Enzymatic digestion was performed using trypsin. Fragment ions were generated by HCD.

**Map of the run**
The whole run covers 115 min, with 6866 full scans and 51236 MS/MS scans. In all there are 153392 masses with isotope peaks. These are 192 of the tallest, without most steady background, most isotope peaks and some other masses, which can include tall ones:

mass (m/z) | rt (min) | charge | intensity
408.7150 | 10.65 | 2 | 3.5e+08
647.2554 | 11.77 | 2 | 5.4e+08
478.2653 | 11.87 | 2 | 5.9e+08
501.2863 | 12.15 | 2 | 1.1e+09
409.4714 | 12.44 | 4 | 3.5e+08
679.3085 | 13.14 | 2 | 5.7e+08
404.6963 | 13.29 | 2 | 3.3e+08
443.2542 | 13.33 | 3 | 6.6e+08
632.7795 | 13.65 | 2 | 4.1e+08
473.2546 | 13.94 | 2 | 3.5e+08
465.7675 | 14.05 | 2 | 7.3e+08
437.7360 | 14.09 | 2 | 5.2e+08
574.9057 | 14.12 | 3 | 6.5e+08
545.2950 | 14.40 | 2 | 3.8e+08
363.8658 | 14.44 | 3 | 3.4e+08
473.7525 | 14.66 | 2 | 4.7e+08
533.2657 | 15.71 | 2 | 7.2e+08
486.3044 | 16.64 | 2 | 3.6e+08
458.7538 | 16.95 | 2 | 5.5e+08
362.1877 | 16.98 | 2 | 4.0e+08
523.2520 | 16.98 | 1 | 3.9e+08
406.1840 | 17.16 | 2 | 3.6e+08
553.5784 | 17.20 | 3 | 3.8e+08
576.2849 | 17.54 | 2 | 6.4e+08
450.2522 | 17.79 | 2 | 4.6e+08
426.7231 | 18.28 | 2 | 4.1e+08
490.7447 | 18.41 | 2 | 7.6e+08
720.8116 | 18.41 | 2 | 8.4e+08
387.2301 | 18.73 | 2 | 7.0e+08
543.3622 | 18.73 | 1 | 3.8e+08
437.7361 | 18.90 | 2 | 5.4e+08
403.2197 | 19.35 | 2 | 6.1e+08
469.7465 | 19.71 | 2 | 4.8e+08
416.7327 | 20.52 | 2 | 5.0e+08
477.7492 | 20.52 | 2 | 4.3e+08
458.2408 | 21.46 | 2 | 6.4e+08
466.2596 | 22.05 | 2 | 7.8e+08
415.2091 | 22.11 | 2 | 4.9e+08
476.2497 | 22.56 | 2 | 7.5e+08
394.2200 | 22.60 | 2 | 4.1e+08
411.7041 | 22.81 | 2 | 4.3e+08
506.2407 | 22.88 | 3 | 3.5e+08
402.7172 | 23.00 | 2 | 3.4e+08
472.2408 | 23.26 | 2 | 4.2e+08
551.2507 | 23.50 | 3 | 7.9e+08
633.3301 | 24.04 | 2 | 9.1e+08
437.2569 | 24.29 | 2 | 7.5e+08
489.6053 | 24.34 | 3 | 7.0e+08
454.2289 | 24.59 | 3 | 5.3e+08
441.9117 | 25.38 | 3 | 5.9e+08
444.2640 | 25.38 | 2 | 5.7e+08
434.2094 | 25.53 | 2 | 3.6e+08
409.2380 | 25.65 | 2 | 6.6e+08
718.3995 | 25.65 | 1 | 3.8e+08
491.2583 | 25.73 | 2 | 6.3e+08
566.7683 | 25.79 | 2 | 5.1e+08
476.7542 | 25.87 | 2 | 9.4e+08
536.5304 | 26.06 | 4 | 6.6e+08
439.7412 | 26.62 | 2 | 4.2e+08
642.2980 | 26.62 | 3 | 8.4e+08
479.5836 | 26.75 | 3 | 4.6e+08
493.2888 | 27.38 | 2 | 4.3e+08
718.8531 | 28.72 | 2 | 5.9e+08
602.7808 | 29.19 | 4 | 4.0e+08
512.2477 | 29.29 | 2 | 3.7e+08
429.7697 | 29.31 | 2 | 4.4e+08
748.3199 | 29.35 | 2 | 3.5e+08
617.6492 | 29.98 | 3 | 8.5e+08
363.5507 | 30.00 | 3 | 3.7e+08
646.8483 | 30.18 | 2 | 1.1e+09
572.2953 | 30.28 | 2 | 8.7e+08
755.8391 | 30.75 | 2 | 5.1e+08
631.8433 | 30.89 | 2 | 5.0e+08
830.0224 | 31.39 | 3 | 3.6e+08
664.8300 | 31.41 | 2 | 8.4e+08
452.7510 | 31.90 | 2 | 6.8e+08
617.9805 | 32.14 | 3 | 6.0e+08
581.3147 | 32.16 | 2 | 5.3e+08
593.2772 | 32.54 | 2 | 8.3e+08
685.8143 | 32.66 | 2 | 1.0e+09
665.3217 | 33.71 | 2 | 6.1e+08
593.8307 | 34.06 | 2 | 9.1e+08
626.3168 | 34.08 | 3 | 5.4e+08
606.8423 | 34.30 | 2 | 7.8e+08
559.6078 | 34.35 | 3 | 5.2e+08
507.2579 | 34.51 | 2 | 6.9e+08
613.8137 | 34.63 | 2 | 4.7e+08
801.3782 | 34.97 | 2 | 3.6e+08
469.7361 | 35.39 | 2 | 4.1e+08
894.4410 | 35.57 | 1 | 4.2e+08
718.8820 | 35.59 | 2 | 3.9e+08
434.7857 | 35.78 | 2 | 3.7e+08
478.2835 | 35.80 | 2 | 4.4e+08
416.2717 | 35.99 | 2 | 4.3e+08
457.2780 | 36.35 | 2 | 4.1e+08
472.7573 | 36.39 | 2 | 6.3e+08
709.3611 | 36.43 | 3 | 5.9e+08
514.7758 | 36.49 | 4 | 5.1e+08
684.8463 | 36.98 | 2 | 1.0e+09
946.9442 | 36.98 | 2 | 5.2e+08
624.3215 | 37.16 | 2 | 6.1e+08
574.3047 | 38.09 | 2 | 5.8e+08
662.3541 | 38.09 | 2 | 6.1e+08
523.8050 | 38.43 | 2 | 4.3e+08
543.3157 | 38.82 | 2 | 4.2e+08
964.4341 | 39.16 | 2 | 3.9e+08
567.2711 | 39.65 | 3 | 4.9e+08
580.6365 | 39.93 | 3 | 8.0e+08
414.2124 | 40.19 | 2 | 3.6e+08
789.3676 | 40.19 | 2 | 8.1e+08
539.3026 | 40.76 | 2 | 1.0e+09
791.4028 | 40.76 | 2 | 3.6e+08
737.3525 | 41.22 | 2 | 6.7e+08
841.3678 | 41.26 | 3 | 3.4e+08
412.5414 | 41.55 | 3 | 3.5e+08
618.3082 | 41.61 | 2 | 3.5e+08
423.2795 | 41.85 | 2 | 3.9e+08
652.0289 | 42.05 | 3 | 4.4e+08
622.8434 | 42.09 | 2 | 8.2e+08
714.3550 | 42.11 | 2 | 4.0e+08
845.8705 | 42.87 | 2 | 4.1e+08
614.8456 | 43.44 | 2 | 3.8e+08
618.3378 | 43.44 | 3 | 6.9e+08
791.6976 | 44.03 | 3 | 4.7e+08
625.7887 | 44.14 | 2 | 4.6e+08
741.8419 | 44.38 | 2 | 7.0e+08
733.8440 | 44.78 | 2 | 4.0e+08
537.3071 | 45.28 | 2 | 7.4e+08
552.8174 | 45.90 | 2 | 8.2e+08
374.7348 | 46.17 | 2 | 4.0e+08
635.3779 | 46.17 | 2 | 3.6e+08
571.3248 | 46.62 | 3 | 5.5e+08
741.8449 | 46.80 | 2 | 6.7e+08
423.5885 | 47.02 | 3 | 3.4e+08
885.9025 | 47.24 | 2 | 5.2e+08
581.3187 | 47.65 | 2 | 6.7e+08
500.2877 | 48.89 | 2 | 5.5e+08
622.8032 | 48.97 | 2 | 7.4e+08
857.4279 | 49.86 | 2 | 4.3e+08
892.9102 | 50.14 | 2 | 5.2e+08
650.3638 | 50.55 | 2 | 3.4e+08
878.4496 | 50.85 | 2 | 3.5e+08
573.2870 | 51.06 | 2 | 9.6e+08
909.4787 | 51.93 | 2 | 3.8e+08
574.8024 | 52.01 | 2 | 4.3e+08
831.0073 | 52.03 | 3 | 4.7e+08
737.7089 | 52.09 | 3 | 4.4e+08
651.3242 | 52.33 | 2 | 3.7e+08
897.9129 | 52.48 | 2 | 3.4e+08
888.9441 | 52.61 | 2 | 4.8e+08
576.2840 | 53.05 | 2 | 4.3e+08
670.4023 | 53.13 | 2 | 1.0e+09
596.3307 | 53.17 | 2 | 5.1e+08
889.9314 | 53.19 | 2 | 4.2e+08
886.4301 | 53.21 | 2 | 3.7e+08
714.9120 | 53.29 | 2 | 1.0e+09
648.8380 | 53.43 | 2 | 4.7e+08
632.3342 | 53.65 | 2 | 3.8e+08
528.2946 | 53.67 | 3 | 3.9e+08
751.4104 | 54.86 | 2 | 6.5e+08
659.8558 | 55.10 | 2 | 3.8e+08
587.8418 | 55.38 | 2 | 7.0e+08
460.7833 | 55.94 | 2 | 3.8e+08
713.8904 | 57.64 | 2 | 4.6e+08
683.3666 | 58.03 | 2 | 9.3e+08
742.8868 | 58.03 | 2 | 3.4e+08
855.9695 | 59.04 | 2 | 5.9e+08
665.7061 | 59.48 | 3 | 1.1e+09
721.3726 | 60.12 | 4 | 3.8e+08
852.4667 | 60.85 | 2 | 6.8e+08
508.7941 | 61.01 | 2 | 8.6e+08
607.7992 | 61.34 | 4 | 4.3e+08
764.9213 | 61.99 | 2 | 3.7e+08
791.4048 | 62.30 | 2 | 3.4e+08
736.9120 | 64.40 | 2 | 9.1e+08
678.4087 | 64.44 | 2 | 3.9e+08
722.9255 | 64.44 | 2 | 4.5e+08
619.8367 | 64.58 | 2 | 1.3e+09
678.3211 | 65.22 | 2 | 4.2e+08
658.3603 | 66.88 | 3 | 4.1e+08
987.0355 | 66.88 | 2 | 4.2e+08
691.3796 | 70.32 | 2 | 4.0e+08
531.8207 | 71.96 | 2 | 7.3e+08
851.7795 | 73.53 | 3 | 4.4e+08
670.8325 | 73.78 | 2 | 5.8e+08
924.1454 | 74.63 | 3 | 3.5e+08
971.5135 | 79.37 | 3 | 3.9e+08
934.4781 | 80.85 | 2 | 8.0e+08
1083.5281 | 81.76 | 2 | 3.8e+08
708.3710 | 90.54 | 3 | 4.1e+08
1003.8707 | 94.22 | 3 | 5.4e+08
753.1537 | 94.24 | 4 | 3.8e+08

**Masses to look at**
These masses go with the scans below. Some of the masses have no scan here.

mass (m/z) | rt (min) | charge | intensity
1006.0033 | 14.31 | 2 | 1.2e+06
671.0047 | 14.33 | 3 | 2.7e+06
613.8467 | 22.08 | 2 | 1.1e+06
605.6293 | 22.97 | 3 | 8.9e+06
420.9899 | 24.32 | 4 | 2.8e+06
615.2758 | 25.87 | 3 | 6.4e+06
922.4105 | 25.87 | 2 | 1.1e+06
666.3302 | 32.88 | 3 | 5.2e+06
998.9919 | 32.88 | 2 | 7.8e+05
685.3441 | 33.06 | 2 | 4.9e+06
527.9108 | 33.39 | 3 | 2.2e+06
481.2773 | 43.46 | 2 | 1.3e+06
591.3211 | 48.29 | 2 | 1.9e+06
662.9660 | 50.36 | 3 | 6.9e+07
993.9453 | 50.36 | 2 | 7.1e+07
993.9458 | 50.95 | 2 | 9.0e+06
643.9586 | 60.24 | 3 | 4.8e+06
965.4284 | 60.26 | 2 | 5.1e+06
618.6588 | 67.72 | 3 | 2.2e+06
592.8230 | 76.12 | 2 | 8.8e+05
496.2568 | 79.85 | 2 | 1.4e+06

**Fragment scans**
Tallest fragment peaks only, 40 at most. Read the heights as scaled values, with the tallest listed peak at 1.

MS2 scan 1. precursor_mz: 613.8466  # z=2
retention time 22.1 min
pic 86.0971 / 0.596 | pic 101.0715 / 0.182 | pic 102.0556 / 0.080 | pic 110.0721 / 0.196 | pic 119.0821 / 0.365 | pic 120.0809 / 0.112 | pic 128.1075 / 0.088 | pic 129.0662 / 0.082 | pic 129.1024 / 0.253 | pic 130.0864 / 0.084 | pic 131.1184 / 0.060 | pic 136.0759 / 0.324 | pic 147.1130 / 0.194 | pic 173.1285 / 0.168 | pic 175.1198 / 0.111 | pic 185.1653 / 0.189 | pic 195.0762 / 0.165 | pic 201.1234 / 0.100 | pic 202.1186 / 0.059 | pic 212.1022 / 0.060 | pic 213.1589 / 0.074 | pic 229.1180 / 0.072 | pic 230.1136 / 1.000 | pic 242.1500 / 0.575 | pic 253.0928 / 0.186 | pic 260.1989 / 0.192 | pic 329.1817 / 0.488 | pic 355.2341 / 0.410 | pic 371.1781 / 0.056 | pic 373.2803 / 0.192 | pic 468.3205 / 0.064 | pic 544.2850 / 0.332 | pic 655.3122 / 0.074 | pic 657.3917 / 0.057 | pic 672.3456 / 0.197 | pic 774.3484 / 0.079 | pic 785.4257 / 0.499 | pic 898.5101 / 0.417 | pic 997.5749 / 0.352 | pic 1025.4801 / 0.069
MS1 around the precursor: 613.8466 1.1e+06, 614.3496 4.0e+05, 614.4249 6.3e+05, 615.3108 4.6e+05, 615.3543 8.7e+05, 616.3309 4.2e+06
Annotation:
86.0971	L/I immonium
101.0715	Q immonium
175.1198	y1
185.1653	int VI-CO
202.1186	a2
212.1022	b2-H2O
213.1589	int VI
230.1136	b2
242.1500	int IQ
329.1817	b3
355.2341	int IIQ
544.2850	y5
655.3122	y6-NH3
672.3456	y6
785.4257	y7
898.5101	y8
997.5749	y9
Peptide matches:
#1 TQVIIQPNASR, 0.99

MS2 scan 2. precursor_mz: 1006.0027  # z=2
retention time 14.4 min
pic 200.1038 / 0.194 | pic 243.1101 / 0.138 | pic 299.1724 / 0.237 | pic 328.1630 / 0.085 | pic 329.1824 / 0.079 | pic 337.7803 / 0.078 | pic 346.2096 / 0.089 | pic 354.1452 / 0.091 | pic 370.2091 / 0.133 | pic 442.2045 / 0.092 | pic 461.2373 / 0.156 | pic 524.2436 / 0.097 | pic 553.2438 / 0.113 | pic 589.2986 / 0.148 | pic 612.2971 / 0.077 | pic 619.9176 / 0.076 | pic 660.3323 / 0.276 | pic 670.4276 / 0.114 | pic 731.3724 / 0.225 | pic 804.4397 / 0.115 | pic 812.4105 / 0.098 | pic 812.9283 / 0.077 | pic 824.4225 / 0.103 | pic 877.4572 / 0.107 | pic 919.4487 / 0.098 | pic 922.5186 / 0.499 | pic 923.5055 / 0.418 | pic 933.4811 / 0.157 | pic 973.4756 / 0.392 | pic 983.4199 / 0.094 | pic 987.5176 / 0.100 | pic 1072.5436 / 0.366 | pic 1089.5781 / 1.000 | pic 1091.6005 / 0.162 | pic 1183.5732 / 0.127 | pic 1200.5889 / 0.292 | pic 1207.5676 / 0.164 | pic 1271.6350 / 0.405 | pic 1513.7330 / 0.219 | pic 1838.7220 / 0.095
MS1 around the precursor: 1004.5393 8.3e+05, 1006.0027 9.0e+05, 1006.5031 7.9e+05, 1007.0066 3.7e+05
Annotation:
200.1038	int AQ
243.1101	int QN
299.1724	b3
328.1630	int QAQ
329.1824	y3-NH3
346.2096	y3
370.2091	b4
442.2045	int QAQN
461.2373	y4
589.2986	y5
660.3323	y6
731.3724	y7
973.4756	y9
1072.5436	y10
1183.5732	y11-NH3
1200.5889	y11
1271.6350	y12
1513.7330	y14
Peptide matches:
#1 VAQAQNQAQVNQAAQDQAK, 0.99

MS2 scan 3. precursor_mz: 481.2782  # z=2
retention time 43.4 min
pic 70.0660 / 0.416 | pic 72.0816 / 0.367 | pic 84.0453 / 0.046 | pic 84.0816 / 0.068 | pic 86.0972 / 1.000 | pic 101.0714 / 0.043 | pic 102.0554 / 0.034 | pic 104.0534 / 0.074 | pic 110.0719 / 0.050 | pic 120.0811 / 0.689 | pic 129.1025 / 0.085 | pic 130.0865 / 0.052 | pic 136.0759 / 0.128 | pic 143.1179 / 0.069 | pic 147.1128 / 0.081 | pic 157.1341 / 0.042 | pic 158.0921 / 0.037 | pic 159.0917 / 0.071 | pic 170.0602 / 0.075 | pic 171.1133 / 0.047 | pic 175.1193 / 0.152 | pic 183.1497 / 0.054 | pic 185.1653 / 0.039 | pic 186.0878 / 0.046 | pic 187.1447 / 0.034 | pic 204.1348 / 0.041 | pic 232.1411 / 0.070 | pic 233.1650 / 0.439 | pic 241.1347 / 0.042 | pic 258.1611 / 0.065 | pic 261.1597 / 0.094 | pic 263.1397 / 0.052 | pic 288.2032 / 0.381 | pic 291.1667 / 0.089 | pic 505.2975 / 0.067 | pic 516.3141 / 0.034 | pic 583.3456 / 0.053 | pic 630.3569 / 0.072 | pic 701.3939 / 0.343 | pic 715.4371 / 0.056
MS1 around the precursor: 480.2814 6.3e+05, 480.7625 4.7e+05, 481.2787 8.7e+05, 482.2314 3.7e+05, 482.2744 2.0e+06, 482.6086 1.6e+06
Annotation:
86.0972	L/I immonium
120.0811	F immonium
158.0921	y1-NH3
175.1193	y1
186.0878	int AN
233.1650	a2
261.1597	b2
288.2032	y2
516.3141	y4
630.3569	y5
701.3939	y6
Peptide matches:
#1 FIANIDIR, 0.99

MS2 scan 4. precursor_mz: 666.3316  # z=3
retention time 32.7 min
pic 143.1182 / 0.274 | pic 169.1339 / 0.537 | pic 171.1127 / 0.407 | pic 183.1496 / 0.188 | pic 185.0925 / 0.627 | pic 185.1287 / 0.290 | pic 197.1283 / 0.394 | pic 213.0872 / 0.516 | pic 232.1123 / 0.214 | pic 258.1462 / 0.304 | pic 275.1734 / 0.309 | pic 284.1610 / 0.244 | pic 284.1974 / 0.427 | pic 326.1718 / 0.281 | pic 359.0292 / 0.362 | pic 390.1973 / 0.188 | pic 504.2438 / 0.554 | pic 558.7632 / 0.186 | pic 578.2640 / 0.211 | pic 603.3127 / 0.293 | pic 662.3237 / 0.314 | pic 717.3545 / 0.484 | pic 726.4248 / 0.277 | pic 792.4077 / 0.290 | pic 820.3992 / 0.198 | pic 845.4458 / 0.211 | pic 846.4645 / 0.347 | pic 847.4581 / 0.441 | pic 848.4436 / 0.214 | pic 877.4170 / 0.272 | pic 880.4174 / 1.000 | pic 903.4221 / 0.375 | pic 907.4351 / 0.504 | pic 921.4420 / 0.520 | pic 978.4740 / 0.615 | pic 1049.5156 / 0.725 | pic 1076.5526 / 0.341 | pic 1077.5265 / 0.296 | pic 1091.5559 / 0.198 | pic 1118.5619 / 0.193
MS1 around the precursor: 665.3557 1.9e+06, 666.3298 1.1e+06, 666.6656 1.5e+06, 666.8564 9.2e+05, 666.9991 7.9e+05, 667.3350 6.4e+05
Annotation:
169.1339	int PV-CO
185.0925	a2
197.1283	int PV
213.0872	b2
258.1462	y2-NH3
275.1734	y2
326.1718	b3
390.1973	y3
504.2438	y4
603.3127	y5
662.3237	b7
717.3545	y6
820.3992	b9
880.4174	y7
903.4221	b10-H2O
921.4420	b10
1076.5526	y9
Peptide matches:
#1 DPLGAAHSATPVYNVNDQK, 0.99
Likely interfering peptide: GILAADESTGTIGK, 2+, precursor 666.86. Ions: b2 171.1127, b3 284.1974, y8 792.4077, y9 907.4351, y10 978.4740, y11 1049.5156

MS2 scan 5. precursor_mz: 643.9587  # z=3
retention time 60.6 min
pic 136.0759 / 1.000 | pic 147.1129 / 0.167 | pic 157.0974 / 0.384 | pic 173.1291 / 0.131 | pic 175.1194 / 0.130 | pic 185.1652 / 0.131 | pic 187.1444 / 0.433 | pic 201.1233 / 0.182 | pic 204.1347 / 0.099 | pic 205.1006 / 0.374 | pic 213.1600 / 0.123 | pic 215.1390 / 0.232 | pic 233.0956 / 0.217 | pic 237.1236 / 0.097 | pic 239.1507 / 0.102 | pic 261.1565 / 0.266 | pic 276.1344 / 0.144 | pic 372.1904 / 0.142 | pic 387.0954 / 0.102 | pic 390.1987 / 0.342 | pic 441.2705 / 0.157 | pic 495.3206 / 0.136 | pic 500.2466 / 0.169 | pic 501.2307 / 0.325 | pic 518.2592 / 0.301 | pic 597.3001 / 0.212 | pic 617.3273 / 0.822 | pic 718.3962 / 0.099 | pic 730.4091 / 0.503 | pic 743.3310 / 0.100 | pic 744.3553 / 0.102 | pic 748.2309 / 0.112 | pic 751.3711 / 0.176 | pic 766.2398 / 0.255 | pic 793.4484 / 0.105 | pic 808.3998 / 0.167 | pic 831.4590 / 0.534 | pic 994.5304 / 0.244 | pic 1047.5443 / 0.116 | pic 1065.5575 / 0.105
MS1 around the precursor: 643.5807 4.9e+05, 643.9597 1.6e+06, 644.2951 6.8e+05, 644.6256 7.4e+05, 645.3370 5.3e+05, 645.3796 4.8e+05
Annotation:
136.0759	Y immonium
147.1129	y1
185.1652	int IV-CO
187.1444	int TI-CO
204.1347	y2
205.1006	a2
213.1600	int IV
215.1390	int TI
233.0956	b2
261.1565	y3
372.1904	y4-H2O
390.1987	y4
500.2466	y5-H2O
501.2307	y5-NH3
518.2592	y5
617.3273	y6
730.4091	y7
748.2309	b7-H2O
766.2398	b7
831.4590	y8
994.5304	y9
1047.5443	y10-H2O
1065.5575	y10
Peptide matches:
#1 TMEGDCEVAYTIVQEGGK, 0.99

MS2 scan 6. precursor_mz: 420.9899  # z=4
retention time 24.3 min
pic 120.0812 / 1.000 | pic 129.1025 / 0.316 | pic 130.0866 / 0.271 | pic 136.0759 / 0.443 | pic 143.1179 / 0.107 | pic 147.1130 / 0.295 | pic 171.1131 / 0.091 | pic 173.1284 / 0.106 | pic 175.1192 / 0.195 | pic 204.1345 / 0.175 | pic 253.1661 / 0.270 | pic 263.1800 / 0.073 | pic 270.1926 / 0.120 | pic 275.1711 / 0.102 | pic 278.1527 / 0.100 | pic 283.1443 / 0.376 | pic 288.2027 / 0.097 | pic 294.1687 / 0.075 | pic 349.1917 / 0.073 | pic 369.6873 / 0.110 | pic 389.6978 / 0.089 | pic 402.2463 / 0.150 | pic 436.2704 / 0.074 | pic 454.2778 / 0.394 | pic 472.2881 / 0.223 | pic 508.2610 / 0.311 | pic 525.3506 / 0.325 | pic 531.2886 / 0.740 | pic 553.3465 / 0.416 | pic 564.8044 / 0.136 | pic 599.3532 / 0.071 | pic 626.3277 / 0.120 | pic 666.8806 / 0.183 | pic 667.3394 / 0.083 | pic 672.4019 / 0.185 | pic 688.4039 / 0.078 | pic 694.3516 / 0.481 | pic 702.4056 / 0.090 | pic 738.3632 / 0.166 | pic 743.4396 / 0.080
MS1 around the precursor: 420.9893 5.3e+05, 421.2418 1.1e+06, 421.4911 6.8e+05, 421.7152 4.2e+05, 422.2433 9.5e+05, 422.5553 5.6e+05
Annotation:
120.0812	F immonium
129.1025	y1-H2O
130.0866	y1-NH3
147.1130	y1
175.1192	b3-H2O²⁺
253.1661	b2-NH3
270.1926	b2
278.1527	y2
294.1687	int HR
349.1917	y3
402.2463	b7²⁺
436.2704	b4-H2O
454.2778	b4
508.2610	y8²⁺
525.3506	a5
553.3465	b5
564.8044	y9²⁺
666.8806	b11²⁺
702.4056	b12²⁺
Peptide matches:
#1 IRPSVIHRPFEAMK, 0.99

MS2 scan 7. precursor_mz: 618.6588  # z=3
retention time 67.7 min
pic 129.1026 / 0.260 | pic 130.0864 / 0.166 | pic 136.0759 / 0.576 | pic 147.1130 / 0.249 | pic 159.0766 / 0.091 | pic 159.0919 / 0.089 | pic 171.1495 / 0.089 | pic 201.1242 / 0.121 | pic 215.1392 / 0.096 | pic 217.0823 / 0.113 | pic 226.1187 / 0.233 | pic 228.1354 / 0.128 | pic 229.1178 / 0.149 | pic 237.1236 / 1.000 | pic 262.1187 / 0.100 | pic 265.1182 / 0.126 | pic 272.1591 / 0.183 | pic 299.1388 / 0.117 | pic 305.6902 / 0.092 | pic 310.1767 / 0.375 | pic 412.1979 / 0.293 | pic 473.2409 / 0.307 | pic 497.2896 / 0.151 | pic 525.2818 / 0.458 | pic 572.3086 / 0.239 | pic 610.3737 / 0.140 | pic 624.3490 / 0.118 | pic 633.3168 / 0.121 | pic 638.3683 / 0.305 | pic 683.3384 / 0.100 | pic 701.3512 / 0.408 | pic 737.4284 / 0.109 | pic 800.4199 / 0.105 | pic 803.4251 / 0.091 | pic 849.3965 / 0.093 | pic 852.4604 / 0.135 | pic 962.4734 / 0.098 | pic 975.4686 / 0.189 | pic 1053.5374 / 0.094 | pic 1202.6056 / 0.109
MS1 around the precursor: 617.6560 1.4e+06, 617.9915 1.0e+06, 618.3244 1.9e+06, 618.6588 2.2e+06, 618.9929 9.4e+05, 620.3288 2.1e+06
Annotation:
129.1026	y1-H2O
130.0864	y1-NH3
136.0759	Y immonium
147.1130	y1
237.1236	a2
265.1182	b2
272.1591	int SAL
633.3168	y5
803.4251	y7
975.4686	y9
1202.6056	y11
Peptide matches:
#1 TYSALLNLGDGIHMAFK with an M+3 precursor, 0.90
Likely interfering peptide: IPQWIVDSNVEVYYK, 3+, precursor 618.32. Ions: y2 310.1767, y3 473.2409, b4 525.2818, y4 572.3086, b5 638.3683, y5 701.3512, y6 800.4199, b7 852.4604, b9 1053.5374

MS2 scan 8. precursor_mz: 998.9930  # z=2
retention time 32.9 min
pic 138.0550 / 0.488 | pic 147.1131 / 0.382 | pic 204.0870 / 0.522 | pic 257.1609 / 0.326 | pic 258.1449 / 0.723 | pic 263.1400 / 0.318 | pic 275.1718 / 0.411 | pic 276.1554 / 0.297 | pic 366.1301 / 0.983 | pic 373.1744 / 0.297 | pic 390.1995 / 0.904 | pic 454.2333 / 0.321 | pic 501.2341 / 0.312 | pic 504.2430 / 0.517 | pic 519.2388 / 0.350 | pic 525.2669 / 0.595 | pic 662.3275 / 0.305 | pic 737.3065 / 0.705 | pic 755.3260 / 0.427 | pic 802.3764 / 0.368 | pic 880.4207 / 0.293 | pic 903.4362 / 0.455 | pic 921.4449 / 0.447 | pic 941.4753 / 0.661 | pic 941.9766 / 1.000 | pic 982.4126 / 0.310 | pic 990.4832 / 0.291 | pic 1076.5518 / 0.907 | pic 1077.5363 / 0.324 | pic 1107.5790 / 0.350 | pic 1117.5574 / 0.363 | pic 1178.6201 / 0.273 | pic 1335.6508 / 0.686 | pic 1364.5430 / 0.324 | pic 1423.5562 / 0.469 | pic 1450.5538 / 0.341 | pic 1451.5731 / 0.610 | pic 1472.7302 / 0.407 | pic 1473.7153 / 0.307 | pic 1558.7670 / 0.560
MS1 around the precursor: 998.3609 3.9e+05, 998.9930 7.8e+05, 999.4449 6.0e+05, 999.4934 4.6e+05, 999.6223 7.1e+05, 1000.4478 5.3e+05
Same neutral mass as scan 4, at another charge and at about the same time. Shared peaks include that scan's b7, b10, y2, y3, y4, y7 and y9.
Annotation:
147.1131	y1
257.1609	y2-H2O
258.1449	y2-NH3
263.1400	int VY
275.1718	y2
373.1744	y3-NH3
390.1995	y3
454.2333	b5
504.2430	y4
525.2669	b6
662.3275	b7
802.3764	b9-H2O
880.4207	y7
903.4362	b10-H2O
921.4449	b10
941.4753	y18²⁺
941.9766	y18²⁺ iso1
990.4832	parent-NH3²⁺
1076.5518	y9
1117.5574	b12
1335.6508	y12
1472.7302	y13
Peptide matches:
#1 DPLGAAHSATPVYNVNDQK, 0.99

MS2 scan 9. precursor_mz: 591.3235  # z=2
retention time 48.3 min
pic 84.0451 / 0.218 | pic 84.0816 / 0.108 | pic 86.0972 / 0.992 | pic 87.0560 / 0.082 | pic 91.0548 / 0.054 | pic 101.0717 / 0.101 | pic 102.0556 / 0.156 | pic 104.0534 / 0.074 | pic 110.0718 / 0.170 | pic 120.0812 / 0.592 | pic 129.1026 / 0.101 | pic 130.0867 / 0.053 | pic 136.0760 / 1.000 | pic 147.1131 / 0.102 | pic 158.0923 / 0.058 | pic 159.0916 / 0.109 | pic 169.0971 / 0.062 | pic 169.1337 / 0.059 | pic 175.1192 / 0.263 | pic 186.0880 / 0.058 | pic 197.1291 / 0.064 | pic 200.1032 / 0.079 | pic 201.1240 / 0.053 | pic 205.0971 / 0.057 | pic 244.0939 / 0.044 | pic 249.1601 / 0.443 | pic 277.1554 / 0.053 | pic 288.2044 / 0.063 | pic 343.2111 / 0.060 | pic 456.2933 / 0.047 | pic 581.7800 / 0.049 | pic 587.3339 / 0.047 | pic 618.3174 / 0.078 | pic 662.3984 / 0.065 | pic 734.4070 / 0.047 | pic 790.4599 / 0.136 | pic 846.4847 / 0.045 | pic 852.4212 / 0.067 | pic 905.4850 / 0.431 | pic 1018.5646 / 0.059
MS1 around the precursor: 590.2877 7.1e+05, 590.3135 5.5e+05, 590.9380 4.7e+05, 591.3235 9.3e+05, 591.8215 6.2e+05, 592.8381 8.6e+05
Annotation:
84.0451	Q-NH3 immonium
86.0972	L/I immonium
87.0560	N immonium
101.0717	Q immonium
120.0812	F immonium
136.0760	Y immonium
158.0923	y1-NH3
175.1192	y1
244.0939	int DQ
249.1601	a2
277.1554	b2
288.2044	y2
662.3984	y5
790.4599	y6
905.4850	y7
1018.5646	y8
Peptide matches:
#1 YIDQNFILR, 0.99

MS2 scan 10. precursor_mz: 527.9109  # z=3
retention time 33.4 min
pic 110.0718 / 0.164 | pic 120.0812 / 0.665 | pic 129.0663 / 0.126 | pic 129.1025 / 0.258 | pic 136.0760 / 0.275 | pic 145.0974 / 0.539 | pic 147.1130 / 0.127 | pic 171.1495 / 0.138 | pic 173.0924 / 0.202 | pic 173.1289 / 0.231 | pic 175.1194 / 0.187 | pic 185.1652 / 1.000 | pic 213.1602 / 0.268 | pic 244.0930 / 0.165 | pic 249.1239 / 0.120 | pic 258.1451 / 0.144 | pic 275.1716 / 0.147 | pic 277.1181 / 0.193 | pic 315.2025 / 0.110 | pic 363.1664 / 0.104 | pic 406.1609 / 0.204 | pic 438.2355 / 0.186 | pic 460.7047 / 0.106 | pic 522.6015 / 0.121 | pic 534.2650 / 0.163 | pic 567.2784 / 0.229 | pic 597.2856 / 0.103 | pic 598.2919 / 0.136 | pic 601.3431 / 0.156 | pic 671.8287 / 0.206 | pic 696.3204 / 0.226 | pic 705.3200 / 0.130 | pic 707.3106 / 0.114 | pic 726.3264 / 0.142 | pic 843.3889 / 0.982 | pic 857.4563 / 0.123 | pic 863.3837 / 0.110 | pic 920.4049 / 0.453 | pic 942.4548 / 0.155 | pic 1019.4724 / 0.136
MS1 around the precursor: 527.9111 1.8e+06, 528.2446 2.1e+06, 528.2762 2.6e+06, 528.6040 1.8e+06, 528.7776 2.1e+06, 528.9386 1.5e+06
Annotation:
110.0718	H immonium
120.0812	F immonium
136.0760	Y immonium
145.0974	a2
173.0924	b2
175.1194	y1
244.0930	int GAD
460.7047	y7²⁺
597.2856	y4
696.3204	y12-H2O²⁺
705.3200	y12²⁺
726.3264	y5
863.3837	y6
920.4049	y7
1019.4724	y8
Peptide matches:
#1 TAGADFVGHEMYQR, 0.99
Likely interfering peptide: LVFEEYQK, 2+, precursor 528.28. Ions: y1 147.1130, b2 213.1602, y2 275.1716, y3 438.2355, y4 567.2784, y6 843.3889, y7 942.4548

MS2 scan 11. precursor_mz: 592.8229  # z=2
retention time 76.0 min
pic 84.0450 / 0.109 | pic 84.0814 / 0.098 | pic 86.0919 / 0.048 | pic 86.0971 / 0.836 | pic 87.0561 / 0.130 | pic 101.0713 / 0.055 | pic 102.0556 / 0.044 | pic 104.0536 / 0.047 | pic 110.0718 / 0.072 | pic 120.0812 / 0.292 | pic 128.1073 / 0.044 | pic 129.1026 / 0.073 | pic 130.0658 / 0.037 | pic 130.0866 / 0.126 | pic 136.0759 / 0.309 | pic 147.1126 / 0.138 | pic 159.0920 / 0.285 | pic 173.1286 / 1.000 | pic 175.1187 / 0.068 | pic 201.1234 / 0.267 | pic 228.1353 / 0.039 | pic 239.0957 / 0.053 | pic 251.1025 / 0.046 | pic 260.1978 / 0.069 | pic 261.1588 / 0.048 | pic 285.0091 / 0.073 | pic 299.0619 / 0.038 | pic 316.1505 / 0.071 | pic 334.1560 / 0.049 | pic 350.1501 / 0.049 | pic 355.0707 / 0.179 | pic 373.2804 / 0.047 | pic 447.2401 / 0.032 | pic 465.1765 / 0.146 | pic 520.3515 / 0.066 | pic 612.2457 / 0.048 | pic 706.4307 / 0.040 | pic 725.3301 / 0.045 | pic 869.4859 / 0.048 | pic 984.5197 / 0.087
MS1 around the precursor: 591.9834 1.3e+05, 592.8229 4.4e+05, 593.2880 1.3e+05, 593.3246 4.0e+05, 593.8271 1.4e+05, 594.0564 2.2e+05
Annotation:
84.0814	K-NH3 immonium
86.0971	L/I immonium
120.0812	F immonium
129.1026	y1-H2O
130.0866	y1-NH3
136.0759	Y immonium
147.1126	y1
159.0920	W immonium
173.1286	a2
201.1234	b2
260.1978	y2
261.1588	int FL
316.1505	b3
334.1560	int WF
350.1501	int YW
373.2804	y3
447.2401	int WFL
465.1765	int DYW
520.3515	y4
612.2457	int DYWF
706.4307	y5
869.4859	y6
984.5197	y7
Peptide matches:
#1 SLDYWFLLK, 0.99

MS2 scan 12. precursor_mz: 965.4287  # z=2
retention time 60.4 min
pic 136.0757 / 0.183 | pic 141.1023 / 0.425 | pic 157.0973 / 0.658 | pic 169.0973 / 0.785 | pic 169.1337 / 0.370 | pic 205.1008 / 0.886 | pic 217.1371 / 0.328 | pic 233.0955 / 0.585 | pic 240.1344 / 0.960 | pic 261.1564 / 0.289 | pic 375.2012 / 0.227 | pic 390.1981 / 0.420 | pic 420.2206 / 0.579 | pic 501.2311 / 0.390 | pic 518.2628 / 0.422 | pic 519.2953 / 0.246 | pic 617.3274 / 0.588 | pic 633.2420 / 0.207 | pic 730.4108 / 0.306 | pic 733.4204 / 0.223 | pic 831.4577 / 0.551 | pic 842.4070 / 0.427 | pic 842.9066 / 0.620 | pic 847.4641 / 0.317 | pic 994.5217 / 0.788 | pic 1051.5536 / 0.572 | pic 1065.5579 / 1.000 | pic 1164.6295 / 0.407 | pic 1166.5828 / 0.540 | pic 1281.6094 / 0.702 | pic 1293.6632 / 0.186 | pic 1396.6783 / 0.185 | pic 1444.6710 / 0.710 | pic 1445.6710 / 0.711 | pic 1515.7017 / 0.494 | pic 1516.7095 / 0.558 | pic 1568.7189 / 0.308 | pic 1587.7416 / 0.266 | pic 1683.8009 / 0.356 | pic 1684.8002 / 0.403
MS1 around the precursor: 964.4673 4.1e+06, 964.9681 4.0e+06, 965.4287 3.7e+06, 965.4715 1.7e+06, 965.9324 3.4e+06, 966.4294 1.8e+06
Same neutral mass as scan 5, at another charge and at about the same time. Recurring here: scan 5's y3, y4, y5, y6, y7, y8, y9 and y10.
Annotation:
136.0757	Y immonium
205.1008	a2
233.0955	b2
261.1564	y3
390.1981	y4
501.2311	y5-NH3
518.2628	y5
617.3274	y6
730.4108	y7
831.4577	y8
994.5217	y9
1065.5579	y10
1164.6295	y11
1293.6632	y12
1396.6783	y13
1568.7189	y15
Peptide matches:
#1 TMEGDCEVAYTIVQEGGK, 0.90

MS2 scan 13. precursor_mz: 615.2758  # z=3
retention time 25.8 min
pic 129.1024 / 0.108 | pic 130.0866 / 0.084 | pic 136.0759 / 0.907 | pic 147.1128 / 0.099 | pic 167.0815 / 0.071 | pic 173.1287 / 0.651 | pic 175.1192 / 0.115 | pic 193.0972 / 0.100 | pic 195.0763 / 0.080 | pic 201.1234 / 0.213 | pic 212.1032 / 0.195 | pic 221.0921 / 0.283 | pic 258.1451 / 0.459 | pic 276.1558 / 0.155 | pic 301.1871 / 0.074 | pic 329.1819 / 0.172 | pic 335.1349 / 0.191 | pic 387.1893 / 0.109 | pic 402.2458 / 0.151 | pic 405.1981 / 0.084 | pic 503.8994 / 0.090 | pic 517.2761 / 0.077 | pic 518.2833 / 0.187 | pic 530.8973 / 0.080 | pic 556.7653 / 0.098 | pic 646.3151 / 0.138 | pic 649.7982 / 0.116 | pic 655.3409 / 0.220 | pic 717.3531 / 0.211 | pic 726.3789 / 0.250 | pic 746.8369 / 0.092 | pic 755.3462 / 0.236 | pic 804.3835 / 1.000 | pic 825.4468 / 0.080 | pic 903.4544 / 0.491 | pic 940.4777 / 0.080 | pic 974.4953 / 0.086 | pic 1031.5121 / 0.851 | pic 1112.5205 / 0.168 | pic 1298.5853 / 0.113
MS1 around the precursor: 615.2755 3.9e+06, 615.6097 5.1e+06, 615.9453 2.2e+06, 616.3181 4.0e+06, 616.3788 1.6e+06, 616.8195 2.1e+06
Annotation:
129.1024	y1-H2O
130.0866	y1-NH3
136.0759	Y immonium
147.1128	y1
193.0972	a2
212.1032	int NP
221.0921	b2
258.1451	y2-H2O
276.1558	y2
335.1349	b3
387.1893	y3-H2O
405.1981	y3
503.8994	y14³⁺
518.2833	y4
556.7653	y10²⁺
649.7982	y12²⁺
655.3409	y5
726.3789	y6
746.8369	y14-NH3²⁺
755.3462	y14²⁺
825.4468	y7
940.4777	y8
1112.5205	y10
1298.5853	y12
Peptide matches:
#1 YGNPNGEGDDVAHLEEK, 0.99

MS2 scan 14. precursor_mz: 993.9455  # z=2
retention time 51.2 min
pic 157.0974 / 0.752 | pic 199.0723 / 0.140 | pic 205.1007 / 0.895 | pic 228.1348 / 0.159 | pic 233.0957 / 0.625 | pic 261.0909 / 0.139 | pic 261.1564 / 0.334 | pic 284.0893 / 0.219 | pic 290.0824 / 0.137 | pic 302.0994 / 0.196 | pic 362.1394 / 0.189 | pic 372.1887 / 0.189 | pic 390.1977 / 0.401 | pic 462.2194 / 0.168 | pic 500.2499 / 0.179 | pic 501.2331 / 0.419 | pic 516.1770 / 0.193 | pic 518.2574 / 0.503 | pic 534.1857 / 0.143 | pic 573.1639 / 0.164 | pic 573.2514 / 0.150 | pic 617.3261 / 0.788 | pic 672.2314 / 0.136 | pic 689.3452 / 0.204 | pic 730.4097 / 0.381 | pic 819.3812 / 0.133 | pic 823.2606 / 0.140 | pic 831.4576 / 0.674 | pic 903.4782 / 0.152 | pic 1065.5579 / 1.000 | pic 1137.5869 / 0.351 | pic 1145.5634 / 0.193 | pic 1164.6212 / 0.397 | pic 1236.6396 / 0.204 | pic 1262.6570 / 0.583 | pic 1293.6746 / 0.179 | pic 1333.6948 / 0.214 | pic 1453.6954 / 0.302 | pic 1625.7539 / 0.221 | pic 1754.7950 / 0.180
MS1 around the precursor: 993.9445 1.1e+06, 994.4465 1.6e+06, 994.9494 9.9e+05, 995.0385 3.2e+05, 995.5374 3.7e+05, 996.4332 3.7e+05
Compared with scan 5, this peptide measures about 57.02 Da heavier. Shared peaks include that scan's b2, y3, y4, y5, y6, y7, y8 and y10. Moved by the same mass: that scan's b7 to 823.2606.
Annotation:
205.1007	a2
228.1348	int VQ
233.0957	b2
261.0909	int ME
261.1564	y3
284.0893	int EGD-H2O
290.0824	int C(cam)E
302.0994	int EGD
362.1394	b3
372.1887	y4-H2O
390.1977	y4
500.2499	y5-H2O
501.2331	y5-NH3
516.1770	b5-H2O
518.2574	y5
534.1857	b5
617.3261	y6
730.4097	y7
823.2606	b7
831.4576	y8
1065.5579	y10
1164.6212	y11
1293.6746	y12
1453.6954	y13
1625.7539	y15
1754.7950	y16
Peptide matches:
#1 TMEGDC(cam)EVAYTIVQEGGK, 0.99

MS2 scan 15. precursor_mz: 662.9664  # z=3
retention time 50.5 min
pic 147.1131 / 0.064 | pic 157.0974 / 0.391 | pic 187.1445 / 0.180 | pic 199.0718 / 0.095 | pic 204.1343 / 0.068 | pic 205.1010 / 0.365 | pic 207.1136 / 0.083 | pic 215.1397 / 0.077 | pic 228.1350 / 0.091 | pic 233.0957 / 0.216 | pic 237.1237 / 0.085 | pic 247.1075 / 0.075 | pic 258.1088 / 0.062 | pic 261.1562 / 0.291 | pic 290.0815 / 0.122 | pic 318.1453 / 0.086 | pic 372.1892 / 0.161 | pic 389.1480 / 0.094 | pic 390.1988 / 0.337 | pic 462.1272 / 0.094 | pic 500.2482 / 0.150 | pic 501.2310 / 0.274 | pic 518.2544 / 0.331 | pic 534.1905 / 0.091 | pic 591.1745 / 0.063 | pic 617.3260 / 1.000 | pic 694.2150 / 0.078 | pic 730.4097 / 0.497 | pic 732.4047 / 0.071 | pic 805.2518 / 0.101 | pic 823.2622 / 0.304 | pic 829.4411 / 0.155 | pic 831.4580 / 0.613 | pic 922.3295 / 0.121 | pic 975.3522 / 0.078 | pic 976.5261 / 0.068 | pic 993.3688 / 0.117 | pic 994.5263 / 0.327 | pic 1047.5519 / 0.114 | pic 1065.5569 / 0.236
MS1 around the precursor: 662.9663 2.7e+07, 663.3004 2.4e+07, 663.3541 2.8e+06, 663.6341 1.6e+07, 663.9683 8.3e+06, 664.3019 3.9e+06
Same neutral mass as scan 14, at another charge. Shared peaks include that scan's b7, y3, y4, y5, y6, y7, y8 and y10.
Annotation:
147.1131	y1
187.1445	int TI-CO
204.1343	y2
205.1010	a2
215.1397	int TI
228.1350	int VQ
233.0957	b2
258.1088	int QE
261.1562	y3
290.0815	int C(cam)E
372.1892	y4-H2O
389.1480	int C(cam)EV
390.1988	y4
462.1272	int EGDC(cam)
500.2482	y5-H2O
501.2310	y5-NH3
518.2544	y5
534.1905	b5
617.3260	y6
694.2150	b6
730.4097	y7
805.2518	b7-H2O
823.2622	b7
831.4580	y8
922.3295	b8
975.3522	b9-H2O
993.3688	b9
994.5263	y9
1047.5519	y10-H2O
1065.5569	y10
Peptide matches:
#1 TMEGDC(cam)EVAYTIVQEGGK, 0.99

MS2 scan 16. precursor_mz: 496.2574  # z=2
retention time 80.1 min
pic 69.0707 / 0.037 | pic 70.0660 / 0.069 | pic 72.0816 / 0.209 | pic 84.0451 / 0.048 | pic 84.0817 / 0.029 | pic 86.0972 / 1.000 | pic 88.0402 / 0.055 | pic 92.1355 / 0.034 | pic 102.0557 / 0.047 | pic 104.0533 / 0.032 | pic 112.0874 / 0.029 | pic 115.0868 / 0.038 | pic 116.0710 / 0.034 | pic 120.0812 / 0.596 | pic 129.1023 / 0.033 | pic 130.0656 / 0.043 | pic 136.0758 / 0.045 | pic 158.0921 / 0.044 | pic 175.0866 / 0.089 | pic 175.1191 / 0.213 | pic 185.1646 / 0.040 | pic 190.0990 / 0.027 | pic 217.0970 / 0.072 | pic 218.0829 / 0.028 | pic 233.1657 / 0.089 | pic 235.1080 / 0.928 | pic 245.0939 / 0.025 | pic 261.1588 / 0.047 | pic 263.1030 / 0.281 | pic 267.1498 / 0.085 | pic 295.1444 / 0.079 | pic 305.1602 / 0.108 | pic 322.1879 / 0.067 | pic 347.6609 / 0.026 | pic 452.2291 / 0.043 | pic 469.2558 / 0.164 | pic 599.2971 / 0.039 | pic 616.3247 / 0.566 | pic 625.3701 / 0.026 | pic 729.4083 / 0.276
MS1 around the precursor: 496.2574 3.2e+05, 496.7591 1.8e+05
Annotation:
86.0972	L/I immonium
88.0402	a1
112.0874	R-NH3 immonium
120.0812	F immonium
158.0921	y1-NH3
175.1191	y1
233.1657	int FI-CO
235.1080	a2
245.0939	b2-H2O
261.1588	int FI
263.1030	b2
267.1498	int FF-CO
295.1444	int FF
305.1602	y2-NH3
322.1879	y2
452.2291	y3-NH3
469.2558	y3
599.2971	y4-NH3
616.3247	y4
729.4083	y5
Peptide matches:
#1 DFIFFFR, 0.99

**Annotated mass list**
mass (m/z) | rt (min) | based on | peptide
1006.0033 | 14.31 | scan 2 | VAQAQNQAQVNQAAQDQAK
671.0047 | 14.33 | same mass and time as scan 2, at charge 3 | VAQAQNQAQVNQAAQDQAK
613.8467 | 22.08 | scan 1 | TQVIIQPNASR
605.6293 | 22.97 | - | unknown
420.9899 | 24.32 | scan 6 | IRPSVIHRPFEAMK
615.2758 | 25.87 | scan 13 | YGNPNGEGDDVAHLEEK
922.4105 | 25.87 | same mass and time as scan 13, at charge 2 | YGNPNGEGDDVAHLEEK
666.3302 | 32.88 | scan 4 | DPLGAAHSATPVYNVNDQK
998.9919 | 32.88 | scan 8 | DPLGAAHSATPVYNVNDQK
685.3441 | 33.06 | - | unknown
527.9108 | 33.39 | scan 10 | TAGADFVGHEMYQR
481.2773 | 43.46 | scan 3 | FIANIDIR
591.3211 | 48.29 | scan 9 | YIDQNFILR
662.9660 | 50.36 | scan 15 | TMEGDC(cam)EVAYTIVQEGGK
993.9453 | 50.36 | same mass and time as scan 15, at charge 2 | TMEGDC(cam)EVAYTIVQEGGK
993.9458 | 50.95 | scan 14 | TMEGDC(cam)EVAYTIVQEGGK
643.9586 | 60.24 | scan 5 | TMEGDCEVAYTIVQEGGK
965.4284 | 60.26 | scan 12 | TMEGDCEVAYTIVQEGGK
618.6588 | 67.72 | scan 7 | TYSALLNLGDGIHMAFK with an M+3 precursor
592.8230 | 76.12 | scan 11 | SLDYWFLLK
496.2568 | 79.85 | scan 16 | DFIFFFR